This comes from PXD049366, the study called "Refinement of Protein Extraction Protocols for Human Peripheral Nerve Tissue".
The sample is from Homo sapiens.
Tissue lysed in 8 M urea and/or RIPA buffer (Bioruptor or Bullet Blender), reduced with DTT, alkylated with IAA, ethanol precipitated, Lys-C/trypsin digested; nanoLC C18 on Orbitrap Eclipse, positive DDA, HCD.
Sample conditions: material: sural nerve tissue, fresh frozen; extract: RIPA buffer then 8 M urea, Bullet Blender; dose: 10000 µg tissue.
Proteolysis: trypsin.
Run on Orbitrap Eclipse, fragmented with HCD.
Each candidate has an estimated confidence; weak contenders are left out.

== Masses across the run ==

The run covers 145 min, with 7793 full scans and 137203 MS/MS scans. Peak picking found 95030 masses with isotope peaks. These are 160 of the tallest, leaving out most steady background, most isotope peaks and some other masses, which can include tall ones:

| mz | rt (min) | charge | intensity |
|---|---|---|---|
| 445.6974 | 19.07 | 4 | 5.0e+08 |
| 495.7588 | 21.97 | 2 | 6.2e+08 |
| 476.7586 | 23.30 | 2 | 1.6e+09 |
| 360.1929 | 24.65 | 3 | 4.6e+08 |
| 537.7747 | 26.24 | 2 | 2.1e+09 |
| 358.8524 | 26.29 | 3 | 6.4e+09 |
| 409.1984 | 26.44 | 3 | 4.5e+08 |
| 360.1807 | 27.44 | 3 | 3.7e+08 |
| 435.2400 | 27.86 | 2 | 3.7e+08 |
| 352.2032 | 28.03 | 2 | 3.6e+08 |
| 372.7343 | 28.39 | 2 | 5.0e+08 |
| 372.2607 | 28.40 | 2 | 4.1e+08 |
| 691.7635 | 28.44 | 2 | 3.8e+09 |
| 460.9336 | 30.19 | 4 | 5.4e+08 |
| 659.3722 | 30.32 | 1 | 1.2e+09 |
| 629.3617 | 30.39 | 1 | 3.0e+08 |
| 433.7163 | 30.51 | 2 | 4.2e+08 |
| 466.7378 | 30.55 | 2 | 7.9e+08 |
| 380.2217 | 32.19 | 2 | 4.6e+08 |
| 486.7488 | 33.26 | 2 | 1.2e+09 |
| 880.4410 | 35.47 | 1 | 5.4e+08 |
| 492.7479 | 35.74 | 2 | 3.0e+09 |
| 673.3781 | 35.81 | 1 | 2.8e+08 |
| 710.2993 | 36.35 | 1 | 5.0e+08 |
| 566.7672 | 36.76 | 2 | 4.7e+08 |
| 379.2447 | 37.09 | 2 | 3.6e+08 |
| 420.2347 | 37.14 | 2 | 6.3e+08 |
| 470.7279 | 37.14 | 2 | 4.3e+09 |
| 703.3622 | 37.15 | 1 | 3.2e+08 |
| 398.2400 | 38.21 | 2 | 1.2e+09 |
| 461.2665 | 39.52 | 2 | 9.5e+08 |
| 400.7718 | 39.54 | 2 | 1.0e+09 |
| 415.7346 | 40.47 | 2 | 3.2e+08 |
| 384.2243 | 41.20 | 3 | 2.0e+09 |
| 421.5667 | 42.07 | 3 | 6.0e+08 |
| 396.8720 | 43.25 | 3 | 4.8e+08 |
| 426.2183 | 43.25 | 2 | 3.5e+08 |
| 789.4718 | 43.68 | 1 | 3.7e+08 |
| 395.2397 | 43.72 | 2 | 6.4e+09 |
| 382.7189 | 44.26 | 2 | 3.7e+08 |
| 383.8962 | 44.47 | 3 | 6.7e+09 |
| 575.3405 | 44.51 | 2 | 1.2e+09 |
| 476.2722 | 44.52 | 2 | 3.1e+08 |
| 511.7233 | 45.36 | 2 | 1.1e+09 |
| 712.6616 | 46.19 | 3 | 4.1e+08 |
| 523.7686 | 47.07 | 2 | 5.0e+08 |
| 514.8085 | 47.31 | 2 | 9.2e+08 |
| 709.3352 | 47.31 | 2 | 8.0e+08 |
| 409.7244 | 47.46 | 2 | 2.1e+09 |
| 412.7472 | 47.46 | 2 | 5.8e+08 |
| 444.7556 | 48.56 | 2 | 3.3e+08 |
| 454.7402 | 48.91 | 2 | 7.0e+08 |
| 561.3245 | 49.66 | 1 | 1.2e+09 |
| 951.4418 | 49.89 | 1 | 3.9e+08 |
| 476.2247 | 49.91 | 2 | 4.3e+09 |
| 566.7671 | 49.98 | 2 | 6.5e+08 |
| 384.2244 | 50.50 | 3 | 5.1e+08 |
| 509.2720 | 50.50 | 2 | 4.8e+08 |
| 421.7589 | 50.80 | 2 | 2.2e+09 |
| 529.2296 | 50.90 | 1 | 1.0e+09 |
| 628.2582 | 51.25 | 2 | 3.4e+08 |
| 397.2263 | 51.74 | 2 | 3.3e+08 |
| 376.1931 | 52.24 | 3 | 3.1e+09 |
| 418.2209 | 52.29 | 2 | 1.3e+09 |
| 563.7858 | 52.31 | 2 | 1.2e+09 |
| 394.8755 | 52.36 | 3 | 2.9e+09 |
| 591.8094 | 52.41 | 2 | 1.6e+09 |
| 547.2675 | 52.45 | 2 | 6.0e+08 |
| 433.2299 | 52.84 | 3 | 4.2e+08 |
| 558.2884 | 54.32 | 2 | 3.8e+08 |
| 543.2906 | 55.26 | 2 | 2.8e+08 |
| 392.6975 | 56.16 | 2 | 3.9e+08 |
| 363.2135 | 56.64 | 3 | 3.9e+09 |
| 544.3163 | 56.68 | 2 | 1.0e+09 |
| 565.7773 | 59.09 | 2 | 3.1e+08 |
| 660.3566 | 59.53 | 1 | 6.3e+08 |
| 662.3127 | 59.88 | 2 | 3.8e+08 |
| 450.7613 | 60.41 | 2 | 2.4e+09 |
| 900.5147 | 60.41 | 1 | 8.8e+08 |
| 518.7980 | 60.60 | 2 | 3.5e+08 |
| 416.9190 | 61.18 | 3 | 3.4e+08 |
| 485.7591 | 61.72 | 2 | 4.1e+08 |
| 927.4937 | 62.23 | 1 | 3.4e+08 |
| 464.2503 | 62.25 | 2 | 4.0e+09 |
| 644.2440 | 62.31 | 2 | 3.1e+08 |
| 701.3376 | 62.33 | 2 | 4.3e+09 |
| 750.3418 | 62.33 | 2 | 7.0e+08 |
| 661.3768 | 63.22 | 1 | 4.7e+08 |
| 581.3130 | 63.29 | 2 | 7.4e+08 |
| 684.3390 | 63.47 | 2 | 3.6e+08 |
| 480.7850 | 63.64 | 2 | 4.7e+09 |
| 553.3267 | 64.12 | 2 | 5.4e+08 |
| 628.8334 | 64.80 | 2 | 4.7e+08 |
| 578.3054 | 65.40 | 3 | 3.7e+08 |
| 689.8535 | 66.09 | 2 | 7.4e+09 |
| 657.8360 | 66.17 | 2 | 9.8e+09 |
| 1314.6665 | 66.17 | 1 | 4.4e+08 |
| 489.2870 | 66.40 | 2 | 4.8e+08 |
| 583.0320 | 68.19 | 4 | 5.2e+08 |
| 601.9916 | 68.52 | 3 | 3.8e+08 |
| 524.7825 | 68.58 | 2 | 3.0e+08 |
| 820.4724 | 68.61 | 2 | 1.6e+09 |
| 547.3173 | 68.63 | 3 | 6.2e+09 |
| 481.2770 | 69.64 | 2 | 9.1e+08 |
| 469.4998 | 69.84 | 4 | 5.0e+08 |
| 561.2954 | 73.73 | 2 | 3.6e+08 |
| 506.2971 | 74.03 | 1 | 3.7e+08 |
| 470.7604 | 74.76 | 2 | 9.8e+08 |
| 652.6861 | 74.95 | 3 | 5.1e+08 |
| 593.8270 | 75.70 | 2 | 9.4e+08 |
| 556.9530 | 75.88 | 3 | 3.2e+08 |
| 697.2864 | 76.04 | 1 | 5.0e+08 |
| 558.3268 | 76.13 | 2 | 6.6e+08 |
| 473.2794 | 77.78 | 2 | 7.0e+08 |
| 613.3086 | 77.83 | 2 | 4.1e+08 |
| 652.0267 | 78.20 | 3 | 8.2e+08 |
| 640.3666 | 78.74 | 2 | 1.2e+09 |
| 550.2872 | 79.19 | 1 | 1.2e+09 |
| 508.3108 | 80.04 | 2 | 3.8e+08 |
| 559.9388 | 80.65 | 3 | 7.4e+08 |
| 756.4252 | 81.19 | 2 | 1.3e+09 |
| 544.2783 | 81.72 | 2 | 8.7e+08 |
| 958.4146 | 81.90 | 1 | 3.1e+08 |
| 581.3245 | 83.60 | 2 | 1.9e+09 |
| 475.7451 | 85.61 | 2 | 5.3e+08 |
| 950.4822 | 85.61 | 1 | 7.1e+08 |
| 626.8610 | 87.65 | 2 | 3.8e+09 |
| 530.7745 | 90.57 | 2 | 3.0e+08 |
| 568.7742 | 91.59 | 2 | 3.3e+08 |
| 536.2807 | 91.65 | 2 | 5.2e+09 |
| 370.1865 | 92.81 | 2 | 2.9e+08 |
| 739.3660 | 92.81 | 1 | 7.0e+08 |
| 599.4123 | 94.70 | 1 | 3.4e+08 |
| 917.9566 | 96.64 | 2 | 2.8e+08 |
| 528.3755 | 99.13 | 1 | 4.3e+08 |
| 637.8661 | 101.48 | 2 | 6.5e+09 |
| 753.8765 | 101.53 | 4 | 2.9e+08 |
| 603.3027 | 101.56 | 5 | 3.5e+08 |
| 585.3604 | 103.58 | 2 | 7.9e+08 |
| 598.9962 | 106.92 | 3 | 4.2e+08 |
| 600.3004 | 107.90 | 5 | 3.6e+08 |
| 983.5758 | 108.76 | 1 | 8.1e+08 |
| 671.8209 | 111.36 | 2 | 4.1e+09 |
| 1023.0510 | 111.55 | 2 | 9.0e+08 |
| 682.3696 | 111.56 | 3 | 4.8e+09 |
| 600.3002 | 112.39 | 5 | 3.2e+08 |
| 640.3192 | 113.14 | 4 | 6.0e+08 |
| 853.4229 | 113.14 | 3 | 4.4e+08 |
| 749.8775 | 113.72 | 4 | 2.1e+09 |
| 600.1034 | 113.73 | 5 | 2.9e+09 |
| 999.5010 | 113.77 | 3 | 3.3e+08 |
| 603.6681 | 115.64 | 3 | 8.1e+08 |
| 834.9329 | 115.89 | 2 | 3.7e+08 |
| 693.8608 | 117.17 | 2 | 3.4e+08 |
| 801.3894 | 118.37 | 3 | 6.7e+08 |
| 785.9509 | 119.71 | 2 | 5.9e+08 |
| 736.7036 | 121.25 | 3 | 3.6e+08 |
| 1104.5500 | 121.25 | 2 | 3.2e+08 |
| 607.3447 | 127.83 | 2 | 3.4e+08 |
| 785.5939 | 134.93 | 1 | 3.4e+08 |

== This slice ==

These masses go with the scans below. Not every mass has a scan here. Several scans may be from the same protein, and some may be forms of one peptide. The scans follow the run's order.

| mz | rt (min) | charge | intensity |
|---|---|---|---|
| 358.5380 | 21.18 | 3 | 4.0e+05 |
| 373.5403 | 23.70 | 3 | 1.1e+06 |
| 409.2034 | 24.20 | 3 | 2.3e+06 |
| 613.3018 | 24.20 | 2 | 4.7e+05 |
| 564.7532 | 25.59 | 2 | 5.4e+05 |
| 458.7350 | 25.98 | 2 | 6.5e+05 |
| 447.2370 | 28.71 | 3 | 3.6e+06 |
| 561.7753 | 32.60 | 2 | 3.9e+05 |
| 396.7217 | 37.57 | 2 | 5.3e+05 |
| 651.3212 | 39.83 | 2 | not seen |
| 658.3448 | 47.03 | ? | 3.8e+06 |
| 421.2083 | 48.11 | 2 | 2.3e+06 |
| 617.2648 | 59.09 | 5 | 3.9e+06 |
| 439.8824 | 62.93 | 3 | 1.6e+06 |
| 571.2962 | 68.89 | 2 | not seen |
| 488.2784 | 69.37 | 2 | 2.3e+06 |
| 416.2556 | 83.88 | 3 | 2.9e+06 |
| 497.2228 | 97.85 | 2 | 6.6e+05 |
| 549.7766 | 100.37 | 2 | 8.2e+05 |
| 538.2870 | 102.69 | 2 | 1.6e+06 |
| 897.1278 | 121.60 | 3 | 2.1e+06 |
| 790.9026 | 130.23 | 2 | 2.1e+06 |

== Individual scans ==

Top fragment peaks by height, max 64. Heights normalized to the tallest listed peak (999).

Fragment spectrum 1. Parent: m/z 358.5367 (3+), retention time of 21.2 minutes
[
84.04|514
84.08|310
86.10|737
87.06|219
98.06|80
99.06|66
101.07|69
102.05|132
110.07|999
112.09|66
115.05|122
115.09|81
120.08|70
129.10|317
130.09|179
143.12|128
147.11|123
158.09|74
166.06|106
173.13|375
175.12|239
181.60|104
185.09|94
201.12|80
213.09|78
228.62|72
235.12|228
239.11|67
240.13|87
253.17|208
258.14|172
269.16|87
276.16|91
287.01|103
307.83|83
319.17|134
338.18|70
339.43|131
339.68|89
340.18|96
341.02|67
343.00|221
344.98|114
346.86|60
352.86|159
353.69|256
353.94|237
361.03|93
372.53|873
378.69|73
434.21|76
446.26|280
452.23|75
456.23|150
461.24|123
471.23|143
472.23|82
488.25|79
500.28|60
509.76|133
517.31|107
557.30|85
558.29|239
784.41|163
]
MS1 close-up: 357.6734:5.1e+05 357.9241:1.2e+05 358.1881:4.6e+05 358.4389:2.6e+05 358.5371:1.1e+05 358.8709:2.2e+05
Assignments: y1 (147.11), y2 (276.16), y4 (446.26), y6^2+ (338.18), b4 (500.28), y1-H2O (129.10), y1-NH3 (130.09), y2-H2O (258.14), y5-NH3 (557.30), b2-NH3 (253.17), precursor-NH3^3+ (352.86), Imm-E-H2O (84.04), Imm-K-NH3 (84.08), Imm-L/I (86.10), Imm-Q (101.07), Imm-E (102.05), Imm-R-NH3 (112.09)
Ranked matches:
1) LRETQGIEK - almost certain
Protein: Catenin delta-1 (CTNND1, O60716)

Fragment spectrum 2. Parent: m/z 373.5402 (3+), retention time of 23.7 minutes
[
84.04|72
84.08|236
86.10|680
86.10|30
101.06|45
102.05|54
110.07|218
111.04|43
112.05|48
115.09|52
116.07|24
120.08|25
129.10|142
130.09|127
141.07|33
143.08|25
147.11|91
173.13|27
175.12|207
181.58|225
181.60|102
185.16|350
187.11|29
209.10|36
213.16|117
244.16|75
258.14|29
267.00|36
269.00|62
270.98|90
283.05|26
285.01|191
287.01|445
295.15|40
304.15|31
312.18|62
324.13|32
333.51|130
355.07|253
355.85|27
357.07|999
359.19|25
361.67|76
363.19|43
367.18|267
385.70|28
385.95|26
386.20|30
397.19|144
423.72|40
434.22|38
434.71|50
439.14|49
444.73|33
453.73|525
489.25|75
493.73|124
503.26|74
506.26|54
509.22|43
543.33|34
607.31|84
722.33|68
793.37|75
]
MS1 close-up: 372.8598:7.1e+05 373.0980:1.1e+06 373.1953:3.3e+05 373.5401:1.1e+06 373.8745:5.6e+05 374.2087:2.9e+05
Assignments: y1 (175.12), y2 (312.18), y4 (506.26), y5 (607.31), y5^2+ (304.15), y6 (722.33), y6^2+ (361.67), y7 (793.37), y7^2+ (397.19), y8^2+ (453.73), y9^2+ (503.26), b2 (213.16), y2-NH3 (295.15), y8-H2O^2+ (444.73), a2 (185.16), Imm-L/I (86.10), Imm-H (110.07)
Ranked matches:
1) LVIADTGHHR - almost certain
Protein: NHL repeat-containing protein 2 (NHLRC2, Q8NBF2)

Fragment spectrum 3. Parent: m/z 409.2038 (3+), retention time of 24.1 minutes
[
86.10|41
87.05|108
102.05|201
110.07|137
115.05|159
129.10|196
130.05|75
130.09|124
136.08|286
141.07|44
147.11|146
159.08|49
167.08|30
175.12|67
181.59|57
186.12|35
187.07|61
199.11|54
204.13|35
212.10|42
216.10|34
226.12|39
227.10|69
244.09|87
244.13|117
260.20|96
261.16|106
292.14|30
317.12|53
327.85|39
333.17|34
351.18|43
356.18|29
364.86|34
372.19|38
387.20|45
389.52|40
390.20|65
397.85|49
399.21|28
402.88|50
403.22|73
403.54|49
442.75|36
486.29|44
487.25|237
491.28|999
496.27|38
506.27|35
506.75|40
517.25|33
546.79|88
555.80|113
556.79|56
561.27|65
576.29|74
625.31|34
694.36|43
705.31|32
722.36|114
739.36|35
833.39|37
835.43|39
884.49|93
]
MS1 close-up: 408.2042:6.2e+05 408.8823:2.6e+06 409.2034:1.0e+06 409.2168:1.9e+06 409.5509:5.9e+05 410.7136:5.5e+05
Assignments: y1 (147.11), y2 (204.13), y3 (261.16), y4 (390.20), y5 (487.25), y5^2+ (244.13), y9^2+ (506.75), b3 (351.18), b5 (576.29), b6 (739.36), y1-H2O (129.10), y1-NH3 (130.09), y4-H2O (372.19), b3-H2O (333.17), a1 (87.05), a2 (186.12), internal EGG (244.09), Imm-E (102.05), Imm-H (110.07), Imm-Y (136.08)
Ranked matches:
1) NVHPQYPEGGK - almost certain
Protein: NADH-cytochrome b5 reductase 2 (CYB5R2, Q6BCY4)

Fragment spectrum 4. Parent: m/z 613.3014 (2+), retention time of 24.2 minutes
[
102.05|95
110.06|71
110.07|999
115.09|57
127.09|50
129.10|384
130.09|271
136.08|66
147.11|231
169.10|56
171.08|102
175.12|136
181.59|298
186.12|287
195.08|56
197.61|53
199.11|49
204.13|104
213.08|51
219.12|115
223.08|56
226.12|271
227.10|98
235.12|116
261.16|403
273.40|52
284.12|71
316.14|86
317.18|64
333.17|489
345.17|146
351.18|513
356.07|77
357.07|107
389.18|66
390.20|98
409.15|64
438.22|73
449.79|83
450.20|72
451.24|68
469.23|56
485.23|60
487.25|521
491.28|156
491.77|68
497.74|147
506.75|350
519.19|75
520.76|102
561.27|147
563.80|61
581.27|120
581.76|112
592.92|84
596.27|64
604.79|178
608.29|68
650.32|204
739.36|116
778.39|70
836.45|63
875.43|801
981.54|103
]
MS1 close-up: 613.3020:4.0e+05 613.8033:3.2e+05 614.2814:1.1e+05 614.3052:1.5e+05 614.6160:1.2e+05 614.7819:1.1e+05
Same neutral mass as scan 3, at another charge and at about the same time. Recurring here: scan 3's b3, b6, y1, y2, y3, y4, y5 and y9^2+.
Assignments: y1 (147.11), y2 (204.13), y3 (261.16), y4 (390.20), y5 (487.25), y6 (650.32), y7 (778.39), y8 (875.43), y8^2+ (438.22), y9^2+ (506.75), b3 (351.18), b6 (739.36), y1-H2O (129.10), y1-NH3 (130.09), y9-H2O^2+ (497.74), b3-H2O (333.17), a2 (186.12), precursor-NH3^2+ (604.79), internal PE-CO (199.11), internal PQ (226.12), internal PE (227.10), internal HP (235.12), internal PEG (284.12), internal PQY (389.18), Imm-E (102.05), Imm-H (110.07), Imm-Y (136.08)
Ranked matches:
1) NVHPQYPEGGK - almost certain
Protein: NADH-cytochrome b5 reductase 2 (CYB5R2, Q6BCY4)

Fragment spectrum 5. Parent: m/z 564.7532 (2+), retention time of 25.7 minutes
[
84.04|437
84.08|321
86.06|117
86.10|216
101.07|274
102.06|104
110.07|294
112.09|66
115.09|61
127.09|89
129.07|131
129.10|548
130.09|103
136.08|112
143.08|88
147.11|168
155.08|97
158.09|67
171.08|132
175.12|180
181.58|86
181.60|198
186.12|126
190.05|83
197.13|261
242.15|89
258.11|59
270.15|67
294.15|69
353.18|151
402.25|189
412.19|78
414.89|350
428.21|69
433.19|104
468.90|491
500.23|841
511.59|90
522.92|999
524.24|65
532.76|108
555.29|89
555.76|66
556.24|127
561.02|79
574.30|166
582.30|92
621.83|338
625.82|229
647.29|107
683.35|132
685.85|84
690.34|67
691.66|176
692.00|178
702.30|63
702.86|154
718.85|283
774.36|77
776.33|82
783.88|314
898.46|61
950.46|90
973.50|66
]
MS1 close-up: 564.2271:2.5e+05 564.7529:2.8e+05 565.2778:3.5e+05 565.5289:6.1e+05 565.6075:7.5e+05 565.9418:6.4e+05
Assignments: y1 (147.11), y2 (294.15), y5 (647.29), y6 (776.33), b3 (353.18), y1-H2O (129.10), y1-NH3 (130.09), y8-H2O^2+ (500.23), a1 (84.04), a2 (197.13), precursor-CH4SO^2+ (532.76), precursor-H2O^2+ (555.76), precursor-NH3^2+ (556.24), Imm-K-NH3 (84.08), Imm-L/I (86.10), Imm-Q (101.07), Imm-E (102.06), Imm-H (110.07)
Ranked matches:
1) (-17.03)-QIQESEHM(+15.99)K - highly likely
Protein: Myosin light chain kinase, smooth muscle (MYLK, Q15746)

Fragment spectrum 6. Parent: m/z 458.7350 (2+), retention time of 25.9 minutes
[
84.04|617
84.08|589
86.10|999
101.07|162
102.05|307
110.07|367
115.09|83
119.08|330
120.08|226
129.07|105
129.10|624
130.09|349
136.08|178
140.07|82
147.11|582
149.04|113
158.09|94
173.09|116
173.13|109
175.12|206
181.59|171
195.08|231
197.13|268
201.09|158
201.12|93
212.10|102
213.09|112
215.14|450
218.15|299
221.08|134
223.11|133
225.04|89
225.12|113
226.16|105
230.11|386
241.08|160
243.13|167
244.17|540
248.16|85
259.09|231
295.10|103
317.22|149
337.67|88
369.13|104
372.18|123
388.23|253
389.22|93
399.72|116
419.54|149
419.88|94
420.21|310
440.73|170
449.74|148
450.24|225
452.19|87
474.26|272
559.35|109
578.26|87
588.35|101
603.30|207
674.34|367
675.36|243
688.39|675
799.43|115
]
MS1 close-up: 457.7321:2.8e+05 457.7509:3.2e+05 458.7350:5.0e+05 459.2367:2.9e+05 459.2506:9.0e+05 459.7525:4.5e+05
Assignments: y1 (147.11), y2 (244.17), y4 (474.26), y5 (603.30), y6 (674.34), y6^2+ (337.67), b2 (243.13), y1-H2O (129.10), y1-NH3 (130.09), y2-H2O (226.16), b2-H2O (225.12), a1 (102.05), a2 (215.14), precursor-H2O^2+ (449.74), Imm-E-H2O (84.04), Imm-K-NH3 (84.08), Imm-L/I (86.10)
Ranked matches:
1) ELAETEPK - almost certain
Protein: Structural maintenance of chromosomes protein 3 (SMC3, Q9UQE7)

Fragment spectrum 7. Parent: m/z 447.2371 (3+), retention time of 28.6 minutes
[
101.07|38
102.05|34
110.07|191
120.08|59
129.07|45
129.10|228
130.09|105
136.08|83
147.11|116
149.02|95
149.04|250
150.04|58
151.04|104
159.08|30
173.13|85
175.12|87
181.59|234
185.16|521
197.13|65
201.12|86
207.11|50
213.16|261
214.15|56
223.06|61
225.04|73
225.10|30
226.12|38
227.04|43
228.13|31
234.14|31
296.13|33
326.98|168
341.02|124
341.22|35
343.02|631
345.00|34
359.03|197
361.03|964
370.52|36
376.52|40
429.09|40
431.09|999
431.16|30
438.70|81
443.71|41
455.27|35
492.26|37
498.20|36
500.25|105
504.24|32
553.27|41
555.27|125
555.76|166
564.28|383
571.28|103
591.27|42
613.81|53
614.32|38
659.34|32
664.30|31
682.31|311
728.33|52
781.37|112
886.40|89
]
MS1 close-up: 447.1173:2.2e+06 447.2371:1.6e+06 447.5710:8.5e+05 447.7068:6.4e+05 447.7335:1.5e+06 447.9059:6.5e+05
Assignments: y1 (147.11), y4 (504.24), y5 (591.27), y6 (728.33), y8 (886.40), y8^2+ (443.71), y9^2+ (500.25), y10^2+ (564.28), y10^3+ (376.52), y11^2+ (613.81), b2 (213.16), b3 (341.22), y1-H2O (129.10), y1-NH3 (130.09), y7-H2O (781.37), y10-H2O^2+ (555.27), y10-NH3^2+ (555.76), a2 (185.16), internal SAH (296.13), Imm-Q (101.07), Imm-H (110.07)
Ranked matches:
1) LVQISAHSDQNK - almost certain
Protein: Rho GTPase-activating protein 1 (ARHGAP1, Q07960)

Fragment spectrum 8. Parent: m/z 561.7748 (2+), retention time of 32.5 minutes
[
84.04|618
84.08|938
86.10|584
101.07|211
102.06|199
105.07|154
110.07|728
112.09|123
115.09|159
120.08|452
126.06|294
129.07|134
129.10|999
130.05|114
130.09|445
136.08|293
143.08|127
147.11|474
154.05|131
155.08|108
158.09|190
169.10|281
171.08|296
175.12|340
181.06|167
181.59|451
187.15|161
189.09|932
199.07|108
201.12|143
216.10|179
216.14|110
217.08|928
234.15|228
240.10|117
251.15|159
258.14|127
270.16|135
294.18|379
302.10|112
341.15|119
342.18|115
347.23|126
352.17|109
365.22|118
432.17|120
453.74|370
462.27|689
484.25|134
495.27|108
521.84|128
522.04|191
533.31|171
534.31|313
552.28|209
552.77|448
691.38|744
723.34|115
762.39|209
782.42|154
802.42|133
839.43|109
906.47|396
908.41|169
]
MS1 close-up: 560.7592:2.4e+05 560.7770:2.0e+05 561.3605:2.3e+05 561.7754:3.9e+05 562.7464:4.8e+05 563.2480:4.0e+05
Assignments: y1 (147.11), y2 (294.18), y3 (365.22), y4 (462.27), y5 (533.31), y7 (691.38), y9 (906.47), y9^2+ (453.74), b2 (217.08), b4 (432.17), y1-H2O (129.10), y1-NH3 (130.09), y8-NH3 (802.42), b2-H2O (199.07), a2 (189.09), precursor-H2O^2+ (552.77), Imm-E-H2O (84.04), Imm-K-NH3 (84.08), Imm-Q (101.07), Imm-E (102.06), Imm-F (120.08)
Ranked matches:
1) SESQGTAPAFK - almost certain
Protein: Myosin light chain kinase, smooth muscle (MYLK, Q15746)

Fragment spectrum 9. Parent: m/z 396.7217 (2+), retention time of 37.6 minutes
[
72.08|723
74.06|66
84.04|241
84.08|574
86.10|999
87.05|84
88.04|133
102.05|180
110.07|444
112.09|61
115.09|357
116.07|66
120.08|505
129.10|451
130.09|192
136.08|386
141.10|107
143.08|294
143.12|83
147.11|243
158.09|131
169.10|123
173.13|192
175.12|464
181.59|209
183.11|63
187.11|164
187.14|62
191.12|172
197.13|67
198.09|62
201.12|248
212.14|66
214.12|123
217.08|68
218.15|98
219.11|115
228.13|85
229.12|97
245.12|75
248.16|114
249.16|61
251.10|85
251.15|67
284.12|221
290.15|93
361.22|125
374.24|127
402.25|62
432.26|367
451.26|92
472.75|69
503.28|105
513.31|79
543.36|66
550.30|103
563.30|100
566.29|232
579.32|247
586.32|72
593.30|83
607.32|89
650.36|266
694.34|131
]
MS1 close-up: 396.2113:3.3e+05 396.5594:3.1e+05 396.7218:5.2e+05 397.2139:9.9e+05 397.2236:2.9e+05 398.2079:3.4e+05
Assignments: y1 (175.12), y3 (361.22), y4 (432.26), y5 (579.32), y6 (650.36), b2 (143.08), b3 (214.12), y1-NH3 (158.09), y2-NH3 (245.12), a2 (115.09), internal AAF (290.15), Imm-V (72.08), Imm-R-NH3 (112.09), Imm-F (120.08)
Ranked matches:
1) AAAFAVSR - almost certain
Protein: Trifunctional enzyme subunit beta, mitochondrial (HADHB, P55084)

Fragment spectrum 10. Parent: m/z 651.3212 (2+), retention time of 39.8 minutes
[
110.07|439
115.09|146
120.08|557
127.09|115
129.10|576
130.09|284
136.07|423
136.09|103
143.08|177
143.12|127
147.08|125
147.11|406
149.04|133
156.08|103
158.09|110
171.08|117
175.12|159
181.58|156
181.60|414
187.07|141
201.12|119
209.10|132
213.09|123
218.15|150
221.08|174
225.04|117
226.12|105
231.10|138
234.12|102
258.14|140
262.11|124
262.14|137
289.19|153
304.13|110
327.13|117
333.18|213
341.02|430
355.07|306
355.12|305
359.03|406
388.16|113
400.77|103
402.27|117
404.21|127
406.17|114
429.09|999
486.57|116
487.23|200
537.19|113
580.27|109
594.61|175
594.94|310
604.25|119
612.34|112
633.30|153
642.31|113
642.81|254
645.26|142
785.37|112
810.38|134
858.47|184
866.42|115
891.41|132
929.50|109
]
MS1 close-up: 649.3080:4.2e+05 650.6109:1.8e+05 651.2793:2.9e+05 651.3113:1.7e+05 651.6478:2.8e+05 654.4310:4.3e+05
Assignments: y1 (147.11), y2 (218.15), y3 (289.19), y4 (402.27), y8 (858.47), y9 (929.50), y1-H2O (129.10), y1-NH3 (130.09), y2-NH3 (201.12), b3-H2O (355.12), a2 (231.10), precursor-H2O^2+ (642.31), precursor-NH3^2+ (642.81)
Ranked matches:
1) EENAEQQALAAK - highly likely
Protein: Structural maintenance of chromosomes protein 3 (SMC3, Q9UQE7)

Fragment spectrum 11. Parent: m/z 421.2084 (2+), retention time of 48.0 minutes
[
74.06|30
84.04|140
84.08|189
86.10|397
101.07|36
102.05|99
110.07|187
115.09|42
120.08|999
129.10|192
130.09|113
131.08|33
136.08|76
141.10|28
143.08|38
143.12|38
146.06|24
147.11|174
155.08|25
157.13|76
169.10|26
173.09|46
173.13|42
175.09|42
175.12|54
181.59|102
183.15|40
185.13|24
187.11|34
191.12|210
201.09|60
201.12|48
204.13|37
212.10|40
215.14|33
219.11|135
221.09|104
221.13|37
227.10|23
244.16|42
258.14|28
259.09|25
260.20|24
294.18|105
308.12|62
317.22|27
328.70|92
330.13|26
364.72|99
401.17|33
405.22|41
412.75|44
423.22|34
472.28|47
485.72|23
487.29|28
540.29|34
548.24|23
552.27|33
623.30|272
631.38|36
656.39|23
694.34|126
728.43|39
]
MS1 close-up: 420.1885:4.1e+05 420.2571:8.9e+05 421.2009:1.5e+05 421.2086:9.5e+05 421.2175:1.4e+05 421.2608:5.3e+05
Assignments: y1 (147.11), y2 (294.18), y3 (423.22), y4 (552.27), y5 (623.30), y6 (694.34), b2 (219.11), b5 (548.24), y1-H2O (129.10), y1-NH3 (130.09), y3-H2O (405.22), a2 (191.12), internal AA-CO (115.09), internal AA (143.08), internal AE-CO (173.09), internal AE (201.09), internal EE (259.09), internal AEE (330.13), Imm-E-H2O (84.04), Imm-K-NH3 (84.08), Imm-E (102.05), Imm-F (120.08)
Ranked matches:
1) FAAEEFK - almost certain
Protein: Ubiquitin-fold modifier 1 (UFM1, P61960)

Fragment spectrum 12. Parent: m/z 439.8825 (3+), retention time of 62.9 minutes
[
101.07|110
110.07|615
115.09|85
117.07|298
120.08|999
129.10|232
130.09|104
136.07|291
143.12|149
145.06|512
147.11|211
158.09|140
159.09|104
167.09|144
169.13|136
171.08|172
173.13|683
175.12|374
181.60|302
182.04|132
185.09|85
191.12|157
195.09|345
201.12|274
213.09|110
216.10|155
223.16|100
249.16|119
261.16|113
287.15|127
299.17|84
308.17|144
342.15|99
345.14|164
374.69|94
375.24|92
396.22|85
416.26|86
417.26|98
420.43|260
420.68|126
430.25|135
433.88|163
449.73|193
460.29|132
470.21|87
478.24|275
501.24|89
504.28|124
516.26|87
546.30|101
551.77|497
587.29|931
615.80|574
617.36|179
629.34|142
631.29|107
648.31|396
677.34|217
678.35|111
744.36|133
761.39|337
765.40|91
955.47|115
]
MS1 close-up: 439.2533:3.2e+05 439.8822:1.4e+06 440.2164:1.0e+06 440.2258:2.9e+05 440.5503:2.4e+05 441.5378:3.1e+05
Assignments: y3 (345.14), y4 (501.24), y5 (648.31), y6 (761.39), y7^2+ (449.73), y8 (955.47), y8^2+ (478.24), y9^2+ (551.77), y10^2+ (587.29), y11^2+ (615.80), b2 (145.06), b3 (216.10), y5-NH3 (631.29), y6-NH3 (744.36), a2 (117.07), precursor-H2O^3+ (433.88), internal GH-CO (167.09), internal PD-CO (185.09), internal GH (195.09), internal PD (213.09), internal LF (261.16), internal GHL (308.17), internal FGH (342.15), internal FRPD (516.26), Imm-H (110.07), Imm-F (120.08)
Ranked matches:
1) SGAFGHLFRPDN - almost certain
Protein: Tubulin beta-3 chain (TUBB3, Q13509)

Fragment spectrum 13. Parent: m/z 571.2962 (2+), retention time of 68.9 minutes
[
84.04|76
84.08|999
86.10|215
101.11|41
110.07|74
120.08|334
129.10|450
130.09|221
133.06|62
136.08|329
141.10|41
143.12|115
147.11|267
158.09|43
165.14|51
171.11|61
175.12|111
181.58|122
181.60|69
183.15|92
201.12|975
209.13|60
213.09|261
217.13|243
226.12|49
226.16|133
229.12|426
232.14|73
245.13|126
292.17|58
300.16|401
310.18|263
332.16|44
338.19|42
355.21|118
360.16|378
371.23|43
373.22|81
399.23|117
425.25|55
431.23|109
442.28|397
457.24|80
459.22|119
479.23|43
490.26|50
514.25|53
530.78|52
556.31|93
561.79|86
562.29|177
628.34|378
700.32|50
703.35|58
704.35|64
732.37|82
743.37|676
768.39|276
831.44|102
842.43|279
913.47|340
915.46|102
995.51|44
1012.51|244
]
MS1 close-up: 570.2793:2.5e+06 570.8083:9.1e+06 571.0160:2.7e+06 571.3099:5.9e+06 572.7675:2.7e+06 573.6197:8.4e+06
Assignments: y1 (175.12), y2 (232.14), y4 (442.28), y6 (628.34), y7 (743.37), y8 (842.43), y9 (913.47), y9^2+ (457.24), b2 (229.12), b3 (300.16), b4 (399.23), b5 (514.25), b7 (700.32), y1-NH3 (158.09), y4-NH3 (425.25), a2 (201.12), precursor-H2O^2+ (562.29), internal AV-CO (143.12), internal AV (171.11), Imm-E-H2O (84.04), Imm-L/I (86.10)
Ranked matches:
1) DIAVDGEPLGR - almost certain
Protein: Peptidyl-prolyl cis-trans isomerase A (PPIA, P62937)

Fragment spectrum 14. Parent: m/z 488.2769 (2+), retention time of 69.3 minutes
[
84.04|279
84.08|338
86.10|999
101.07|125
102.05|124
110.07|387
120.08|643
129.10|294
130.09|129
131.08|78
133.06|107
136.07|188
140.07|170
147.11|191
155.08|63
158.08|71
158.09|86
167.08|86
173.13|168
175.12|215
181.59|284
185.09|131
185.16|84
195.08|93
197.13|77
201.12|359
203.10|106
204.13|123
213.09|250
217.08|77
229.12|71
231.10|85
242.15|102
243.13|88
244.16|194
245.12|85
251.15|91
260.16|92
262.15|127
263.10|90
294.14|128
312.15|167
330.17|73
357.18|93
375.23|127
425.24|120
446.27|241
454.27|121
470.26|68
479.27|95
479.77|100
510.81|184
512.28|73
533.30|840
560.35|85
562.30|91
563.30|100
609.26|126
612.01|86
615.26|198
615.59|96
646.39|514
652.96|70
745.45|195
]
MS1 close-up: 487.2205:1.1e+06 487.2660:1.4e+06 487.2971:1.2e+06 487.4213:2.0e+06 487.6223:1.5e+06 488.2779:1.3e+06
Assignments: y1 (175.12), y2 (262.15), y3 (375.23), y4 (446.27), y5 (533.30), y6 (646.39), y7 (745.45), b2 (231.10), b3 (330.17), y1-NH3 (158.09), y2-NH3 (245.12), b2-H2O (213.09), b3-H2O (312.15), b4-H2O (425.24), a1 (102.05), a2 (203.10), precursor-H2O^2+ (479.27), internal TV-CO (173.13), internal TV (201.12), Imm-E-H2O (84.04), Imm-L/I (86.10), precursor-H2O^2+ iso1 (479.77)
Ranked matches:
1) ETVLSALSR - almost certain
Protein: Programmed cell death 6-interacting protein (PDCD6IP, Q8WUM4)

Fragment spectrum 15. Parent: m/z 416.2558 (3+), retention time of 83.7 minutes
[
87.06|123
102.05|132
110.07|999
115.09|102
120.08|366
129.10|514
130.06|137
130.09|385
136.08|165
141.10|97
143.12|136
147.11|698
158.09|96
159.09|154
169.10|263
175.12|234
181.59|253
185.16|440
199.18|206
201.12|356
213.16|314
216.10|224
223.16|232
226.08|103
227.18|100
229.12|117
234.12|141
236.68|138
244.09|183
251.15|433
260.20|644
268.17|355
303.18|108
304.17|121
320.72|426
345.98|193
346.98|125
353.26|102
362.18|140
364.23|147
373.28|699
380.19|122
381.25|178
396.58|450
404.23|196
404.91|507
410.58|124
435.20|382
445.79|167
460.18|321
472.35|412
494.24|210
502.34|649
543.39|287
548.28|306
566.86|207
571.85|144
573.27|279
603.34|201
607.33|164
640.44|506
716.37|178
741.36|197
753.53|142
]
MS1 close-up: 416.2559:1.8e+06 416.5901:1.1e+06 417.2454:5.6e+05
Assignments: y1 (147.11), y2 (260.20), y3 (373.28), y4 (472.35), y4^2+ (236.68), y5 (543.39), y6 (640.44), y6^2+ (320.72), y7 (753.53), y8^2+ (445.79), y9^2+ (502.34), y10^2+ (566.86), b2 (244.09), b4 (494.24), b5 (607.33), b5^2+ (304.17), y1-H2O (129.10), y1-NH3 (130.09), b2-H2O (226.08), a1 (87.06), a2 (216.10), precursor-NH3^3+ (410.58), internal PA-CO (141.10), internal PA (169.10), internal VI-CO (185.16), internal IL-CO (199.18), internal VI (213.16), internal LH-CO (223.16), internal IL (227.18), internal LH (251.15), internal PAV (268.17), internal ELH-H2O (362.18), internal LHL (364.23), internal ELH (380.19), internal LPAV (381.25), Imm-E (102.05), Imm-H (110.07)
Ranked matches:
1) NELHLPAVILK - almost certain
Protein: Rho GTPase-activating protein 1 (ARHGAP1, Q07960)

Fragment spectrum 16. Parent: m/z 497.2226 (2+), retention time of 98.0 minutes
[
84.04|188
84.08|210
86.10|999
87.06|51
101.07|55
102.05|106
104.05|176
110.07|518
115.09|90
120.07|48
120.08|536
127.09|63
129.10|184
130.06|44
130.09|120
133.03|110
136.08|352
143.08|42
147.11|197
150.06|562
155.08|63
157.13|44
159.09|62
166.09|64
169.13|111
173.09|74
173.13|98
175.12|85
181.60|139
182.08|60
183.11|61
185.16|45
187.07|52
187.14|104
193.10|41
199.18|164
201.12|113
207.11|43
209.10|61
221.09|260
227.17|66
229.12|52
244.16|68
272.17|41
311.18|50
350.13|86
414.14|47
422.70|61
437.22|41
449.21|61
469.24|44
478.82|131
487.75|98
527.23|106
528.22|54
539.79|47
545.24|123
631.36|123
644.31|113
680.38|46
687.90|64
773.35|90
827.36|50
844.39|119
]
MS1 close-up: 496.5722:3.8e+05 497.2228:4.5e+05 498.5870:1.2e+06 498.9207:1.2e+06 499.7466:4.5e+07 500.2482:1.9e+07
Assignments: y1 (150.06), y2 (221.09), y3 (350.13), y4 (449.21), b2 (187.07), b5 (545.24), b6 (644.31), b7 (773.35), b8 (844.39), b4-H2O (414.14), b5-H2O (527.23), b5-NH3 (528.22), b8-NH3 (827.36), a1 (102.05), Imm-E-H2O (84.04), Imm-L/I (86.10), Imm-N (87.06), Imm-M (104.05)
Ranked matches:
1) EGMNIVEAM - almost certain
Protein: Peptidyl-prolyl cis-trans isomerase A (PPIA, P62937)

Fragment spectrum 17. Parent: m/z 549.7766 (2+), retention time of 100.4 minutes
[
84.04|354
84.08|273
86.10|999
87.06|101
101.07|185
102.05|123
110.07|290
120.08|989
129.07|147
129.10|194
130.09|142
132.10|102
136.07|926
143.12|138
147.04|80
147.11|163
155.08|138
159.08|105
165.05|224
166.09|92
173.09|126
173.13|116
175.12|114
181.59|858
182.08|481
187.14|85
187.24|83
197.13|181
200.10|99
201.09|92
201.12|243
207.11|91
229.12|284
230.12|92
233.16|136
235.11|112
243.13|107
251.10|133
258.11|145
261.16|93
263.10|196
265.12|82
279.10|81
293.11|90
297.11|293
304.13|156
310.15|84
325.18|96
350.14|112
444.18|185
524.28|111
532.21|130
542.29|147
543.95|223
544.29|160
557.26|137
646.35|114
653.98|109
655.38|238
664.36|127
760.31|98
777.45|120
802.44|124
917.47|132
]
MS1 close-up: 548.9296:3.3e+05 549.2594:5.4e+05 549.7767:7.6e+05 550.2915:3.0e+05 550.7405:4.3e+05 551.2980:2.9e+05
Assignments: y1 (182.08), y2 (297.11), y3 (444.18), y4 (557.26), b5 (542.29), b6 (655.38), b7 (802.44), b8 (917.47), y2-H2O (279.10), b2-H2O (197.13), b3-H2O (325.18), b5-H2O (524.28), a2 (187.14), internal QA (200.10), internal TQ (230.12), internal IF-CO (233.16), internal FD-CO (235.11), internal IF (261.16), internal FD (263.10), Imm-Q-NH3 (84.04), Imm-L/I (86.10), Imm-Q (101.07), Imm-F (120.08), Imm-Y (136.07)
Ranked matches:
1) LTQAQIFDY - almost certain
Protein: Purine nucleoside phosphorylase (PNP, P00491)

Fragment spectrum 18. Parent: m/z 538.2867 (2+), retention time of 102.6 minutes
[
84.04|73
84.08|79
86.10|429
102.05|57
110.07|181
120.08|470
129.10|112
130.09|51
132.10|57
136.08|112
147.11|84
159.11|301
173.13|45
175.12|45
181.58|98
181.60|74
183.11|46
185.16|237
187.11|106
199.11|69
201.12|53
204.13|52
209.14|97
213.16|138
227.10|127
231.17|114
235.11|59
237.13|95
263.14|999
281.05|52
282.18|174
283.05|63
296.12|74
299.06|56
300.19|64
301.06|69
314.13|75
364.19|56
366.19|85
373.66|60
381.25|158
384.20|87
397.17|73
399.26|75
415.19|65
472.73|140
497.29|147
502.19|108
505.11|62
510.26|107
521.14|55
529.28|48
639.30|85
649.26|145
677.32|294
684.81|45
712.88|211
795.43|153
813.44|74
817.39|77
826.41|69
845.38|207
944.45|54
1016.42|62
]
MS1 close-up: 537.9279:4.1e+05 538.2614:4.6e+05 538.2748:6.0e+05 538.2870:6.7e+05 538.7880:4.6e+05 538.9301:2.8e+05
Assignments: y2 (263.14), y3 (364.19), y6 (677.32), b2 (213.16), b3 (300.19), b4 (399.26), b8 (813.44), b3-H2O (282.18), b4-H2O (381.25), b8-H2O (795.43), a2 (185.16), precursor-H2O^2+ (529.28), internal SV-CO (159.11), internal LS-CO (173.13), internal LS-H2O (183.11), internal SV (187.11), internal TP (199.11), internal LS (201.12), internal PE (227.10), internal PES-H2O (296.12), internal PES (314.13), Imm-E-H2O (84.04), Imm-L/I (86.10), Imm-E (102.05), Imm-F (120.08)
Ranked matches:
1) VLSVPESTPF - almost certain
Protein: Ubiquitin-fold modifier 1 (UFM1, P61960)

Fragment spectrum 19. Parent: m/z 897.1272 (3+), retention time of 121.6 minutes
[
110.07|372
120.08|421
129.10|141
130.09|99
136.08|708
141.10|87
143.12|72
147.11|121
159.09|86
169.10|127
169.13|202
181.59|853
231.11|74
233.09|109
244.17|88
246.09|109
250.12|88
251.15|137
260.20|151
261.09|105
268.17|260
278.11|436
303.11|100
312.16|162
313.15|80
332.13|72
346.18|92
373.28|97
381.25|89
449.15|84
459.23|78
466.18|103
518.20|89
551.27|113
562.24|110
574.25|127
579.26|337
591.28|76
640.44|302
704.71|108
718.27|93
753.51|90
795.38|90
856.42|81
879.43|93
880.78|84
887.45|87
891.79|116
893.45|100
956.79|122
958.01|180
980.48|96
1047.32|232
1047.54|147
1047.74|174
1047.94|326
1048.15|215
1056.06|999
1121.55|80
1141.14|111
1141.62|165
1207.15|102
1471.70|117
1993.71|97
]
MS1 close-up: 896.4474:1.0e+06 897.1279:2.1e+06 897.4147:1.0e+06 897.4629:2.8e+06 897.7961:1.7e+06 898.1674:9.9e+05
Compared with scan 15, this peptide measures about 1442.61 Da heavier. Shared peaks include that scan's y1, y2, y3, y6 and y7. Moved by the same mass, divided by the ion's charge: that scan's y4^2+ to 958.01 (y16^2+ here).
Assignments: y1 (147.11), y2 (260.20), y3 (373.28), y6 (640.44), y7 (753.51), y16^2+ (958.01), y18^2+ (1056.06), y20^2+ (1141.14), b2 (278.11), b4 (466.18), b5 (579.26), y1-H2O (129.10), y1-NH3 (130.09), y18-NH3^2+ (1047.54), b2-NH3 (261.09), b4-NH3 (449.15), b5-NH3 (562.24), a2 (250.12), a5 (551.27), internal PA-CO (141.10), internal PA (169.10), internal NM (246.09), internal LH (251.15), internal GLP (268.17), internal NMG (303.11), internal PVD (312.16), internal LPAV (381.25), internal PVDFD (574.25), Imm-H (110.07), Imm-F (120.08), Imm-Y (136.08)
Ranked matches:
1) YNMGLPVDFDQYNELHLPAVILK - highly likely
Protein: Rho GTPase-activating protein 1 (ARHGAP1, Q07960)

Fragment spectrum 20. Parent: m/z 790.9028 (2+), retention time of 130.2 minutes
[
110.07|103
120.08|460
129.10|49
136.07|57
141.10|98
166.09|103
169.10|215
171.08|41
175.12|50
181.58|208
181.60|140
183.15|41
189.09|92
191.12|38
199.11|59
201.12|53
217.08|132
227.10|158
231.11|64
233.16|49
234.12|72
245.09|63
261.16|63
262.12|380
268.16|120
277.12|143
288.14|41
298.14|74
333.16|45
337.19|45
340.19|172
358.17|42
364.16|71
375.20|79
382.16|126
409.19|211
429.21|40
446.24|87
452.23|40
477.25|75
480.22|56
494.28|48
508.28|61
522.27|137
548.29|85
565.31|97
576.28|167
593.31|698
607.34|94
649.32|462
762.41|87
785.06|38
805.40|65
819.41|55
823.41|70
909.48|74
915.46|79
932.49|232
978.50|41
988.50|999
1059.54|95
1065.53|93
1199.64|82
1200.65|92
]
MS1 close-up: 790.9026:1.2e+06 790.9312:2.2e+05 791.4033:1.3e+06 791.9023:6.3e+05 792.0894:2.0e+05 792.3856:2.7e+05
Assignments: y1 (166.09), y3 (382.16), y6 (649.32), y7 (762.41), y9 (988.50), y10 (1059.54), b2 (262.12), b3 (409.19), b4 (522.27), b5 (593.31), b7 (819.41), b8 (932.49), b11 (1199.64), y2-H2O (277.12), b2-NH3 (245.09), b5-NH3 (576.28), b8-NH3 (915.46), a2 (234.12), a5 (565.31), internal AP-CO (141.10), internal AP (169.10), internal SE-CO (189.09), internal PE-CO (199.11), internal SE (217.08), internal PE (227.10), internal FL-CO (233.16), internal FL (261.16), internal PAV (268.16), internal APE (298.14), internal PEL (340.19), internal NFL (375.20), internal NFLA (446.24), internal PELPA (508.28), internal PELPAV (607.34), Imm-F (120.08), b11 iso1 (1200.65)
Ranked matches:
1) FNFLAPELPAVSEF - almost certain
Protein: Trifunctional enzyme subunit beta, mitochondrial (HADHB, P55084)

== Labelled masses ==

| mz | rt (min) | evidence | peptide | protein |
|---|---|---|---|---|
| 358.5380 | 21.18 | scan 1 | LRETQGIEK | CTNND1 |
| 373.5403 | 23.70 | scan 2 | LVIADTGHHR | NHLRC2 |
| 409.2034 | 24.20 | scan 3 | NVHPQYPEGGK | CYB5R2 |
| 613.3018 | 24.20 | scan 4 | NVHPQYPEGGK | CYB5R2 |
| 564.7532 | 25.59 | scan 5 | (-17.03)-QIQESEHM(+15.99)K | MYLK |
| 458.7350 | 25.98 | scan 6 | ELAETEPK | SMC3 |
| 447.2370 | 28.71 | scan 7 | LVQISAHSDQNK | ARHGAP1 |
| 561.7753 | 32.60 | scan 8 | SESQGTAPAFK | MYLK |
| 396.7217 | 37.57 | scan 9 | AAAFAVSR | HADHB |
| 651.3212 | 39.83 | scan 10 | EENAEQQALAAK | SMC3 |
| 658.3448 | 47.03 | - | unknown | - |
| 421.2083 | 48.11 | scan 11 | FAAEEFK | UFM1 |
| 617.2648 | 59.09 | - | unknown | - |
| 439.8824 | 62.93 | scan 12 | SGAFGHLFRPDN | TUBB3 |
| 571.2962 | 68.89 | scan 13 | DIAVDGEPLGR | PPIA |
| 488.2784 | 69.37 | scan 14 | ETVLSALSR | PDCD6IP |
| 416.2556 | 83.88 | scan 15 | NELHLPAVILK | ARHGAP1 |
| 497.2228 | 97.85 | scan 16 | EGMNIVEAM | PPIA |
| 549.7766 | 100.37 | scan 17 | LTQAQIFDY | PNP |
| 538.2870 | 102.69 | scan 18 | VLSVPESTPF | UFM1 |
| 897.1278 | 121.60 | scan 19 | YNMGLPVDFDQYNELHLPAVILK | ARHGAP1 |
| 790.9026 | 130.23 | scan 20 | FNFLAPELPAVSEF | HADHB |

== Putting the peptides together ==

- Scans 5 and 8: 2 peptides of Myosin light chain kinase, smooth muscle (MYLK, Q15746). These scans cover residues 1091-1101 and 1277-1285 of its 1914 residues.
- Scans 6 and 10: 2 peptides of Structural maintenance of chromosomes protein 3 (SMC3, Q9UQE7). These scans cover residues 343-350 and 475-486 of its 1217 residues.
- Scans 7, 15 and 19: 3 peptides of Rho GTPase-activating protein 1 (ARHGAP1, Q07960). These scans cover residues 297-319 and 375-386 of its 439 residues.
- Scans 9 and 20: 2 peptides of Trifunctional enzyme subunit beta, mitochondrial (HADHB, P55084). These scans cover residues 204-217 and 231-238 of its 474 residues.
- Scans 11 and 18: 2 peptides of Ubiquitin-fold modifier 1 (UFM1, P61960). These scans cover residues 20-29 and 35-41 of its 85 residues.
- Scans 13 and 16: 2 peptides of Peptidyl-prolyl cis-trans isomerase A (PPIA, P62937). These scans cover residues 9-19 and 134-142 of its 165 residues.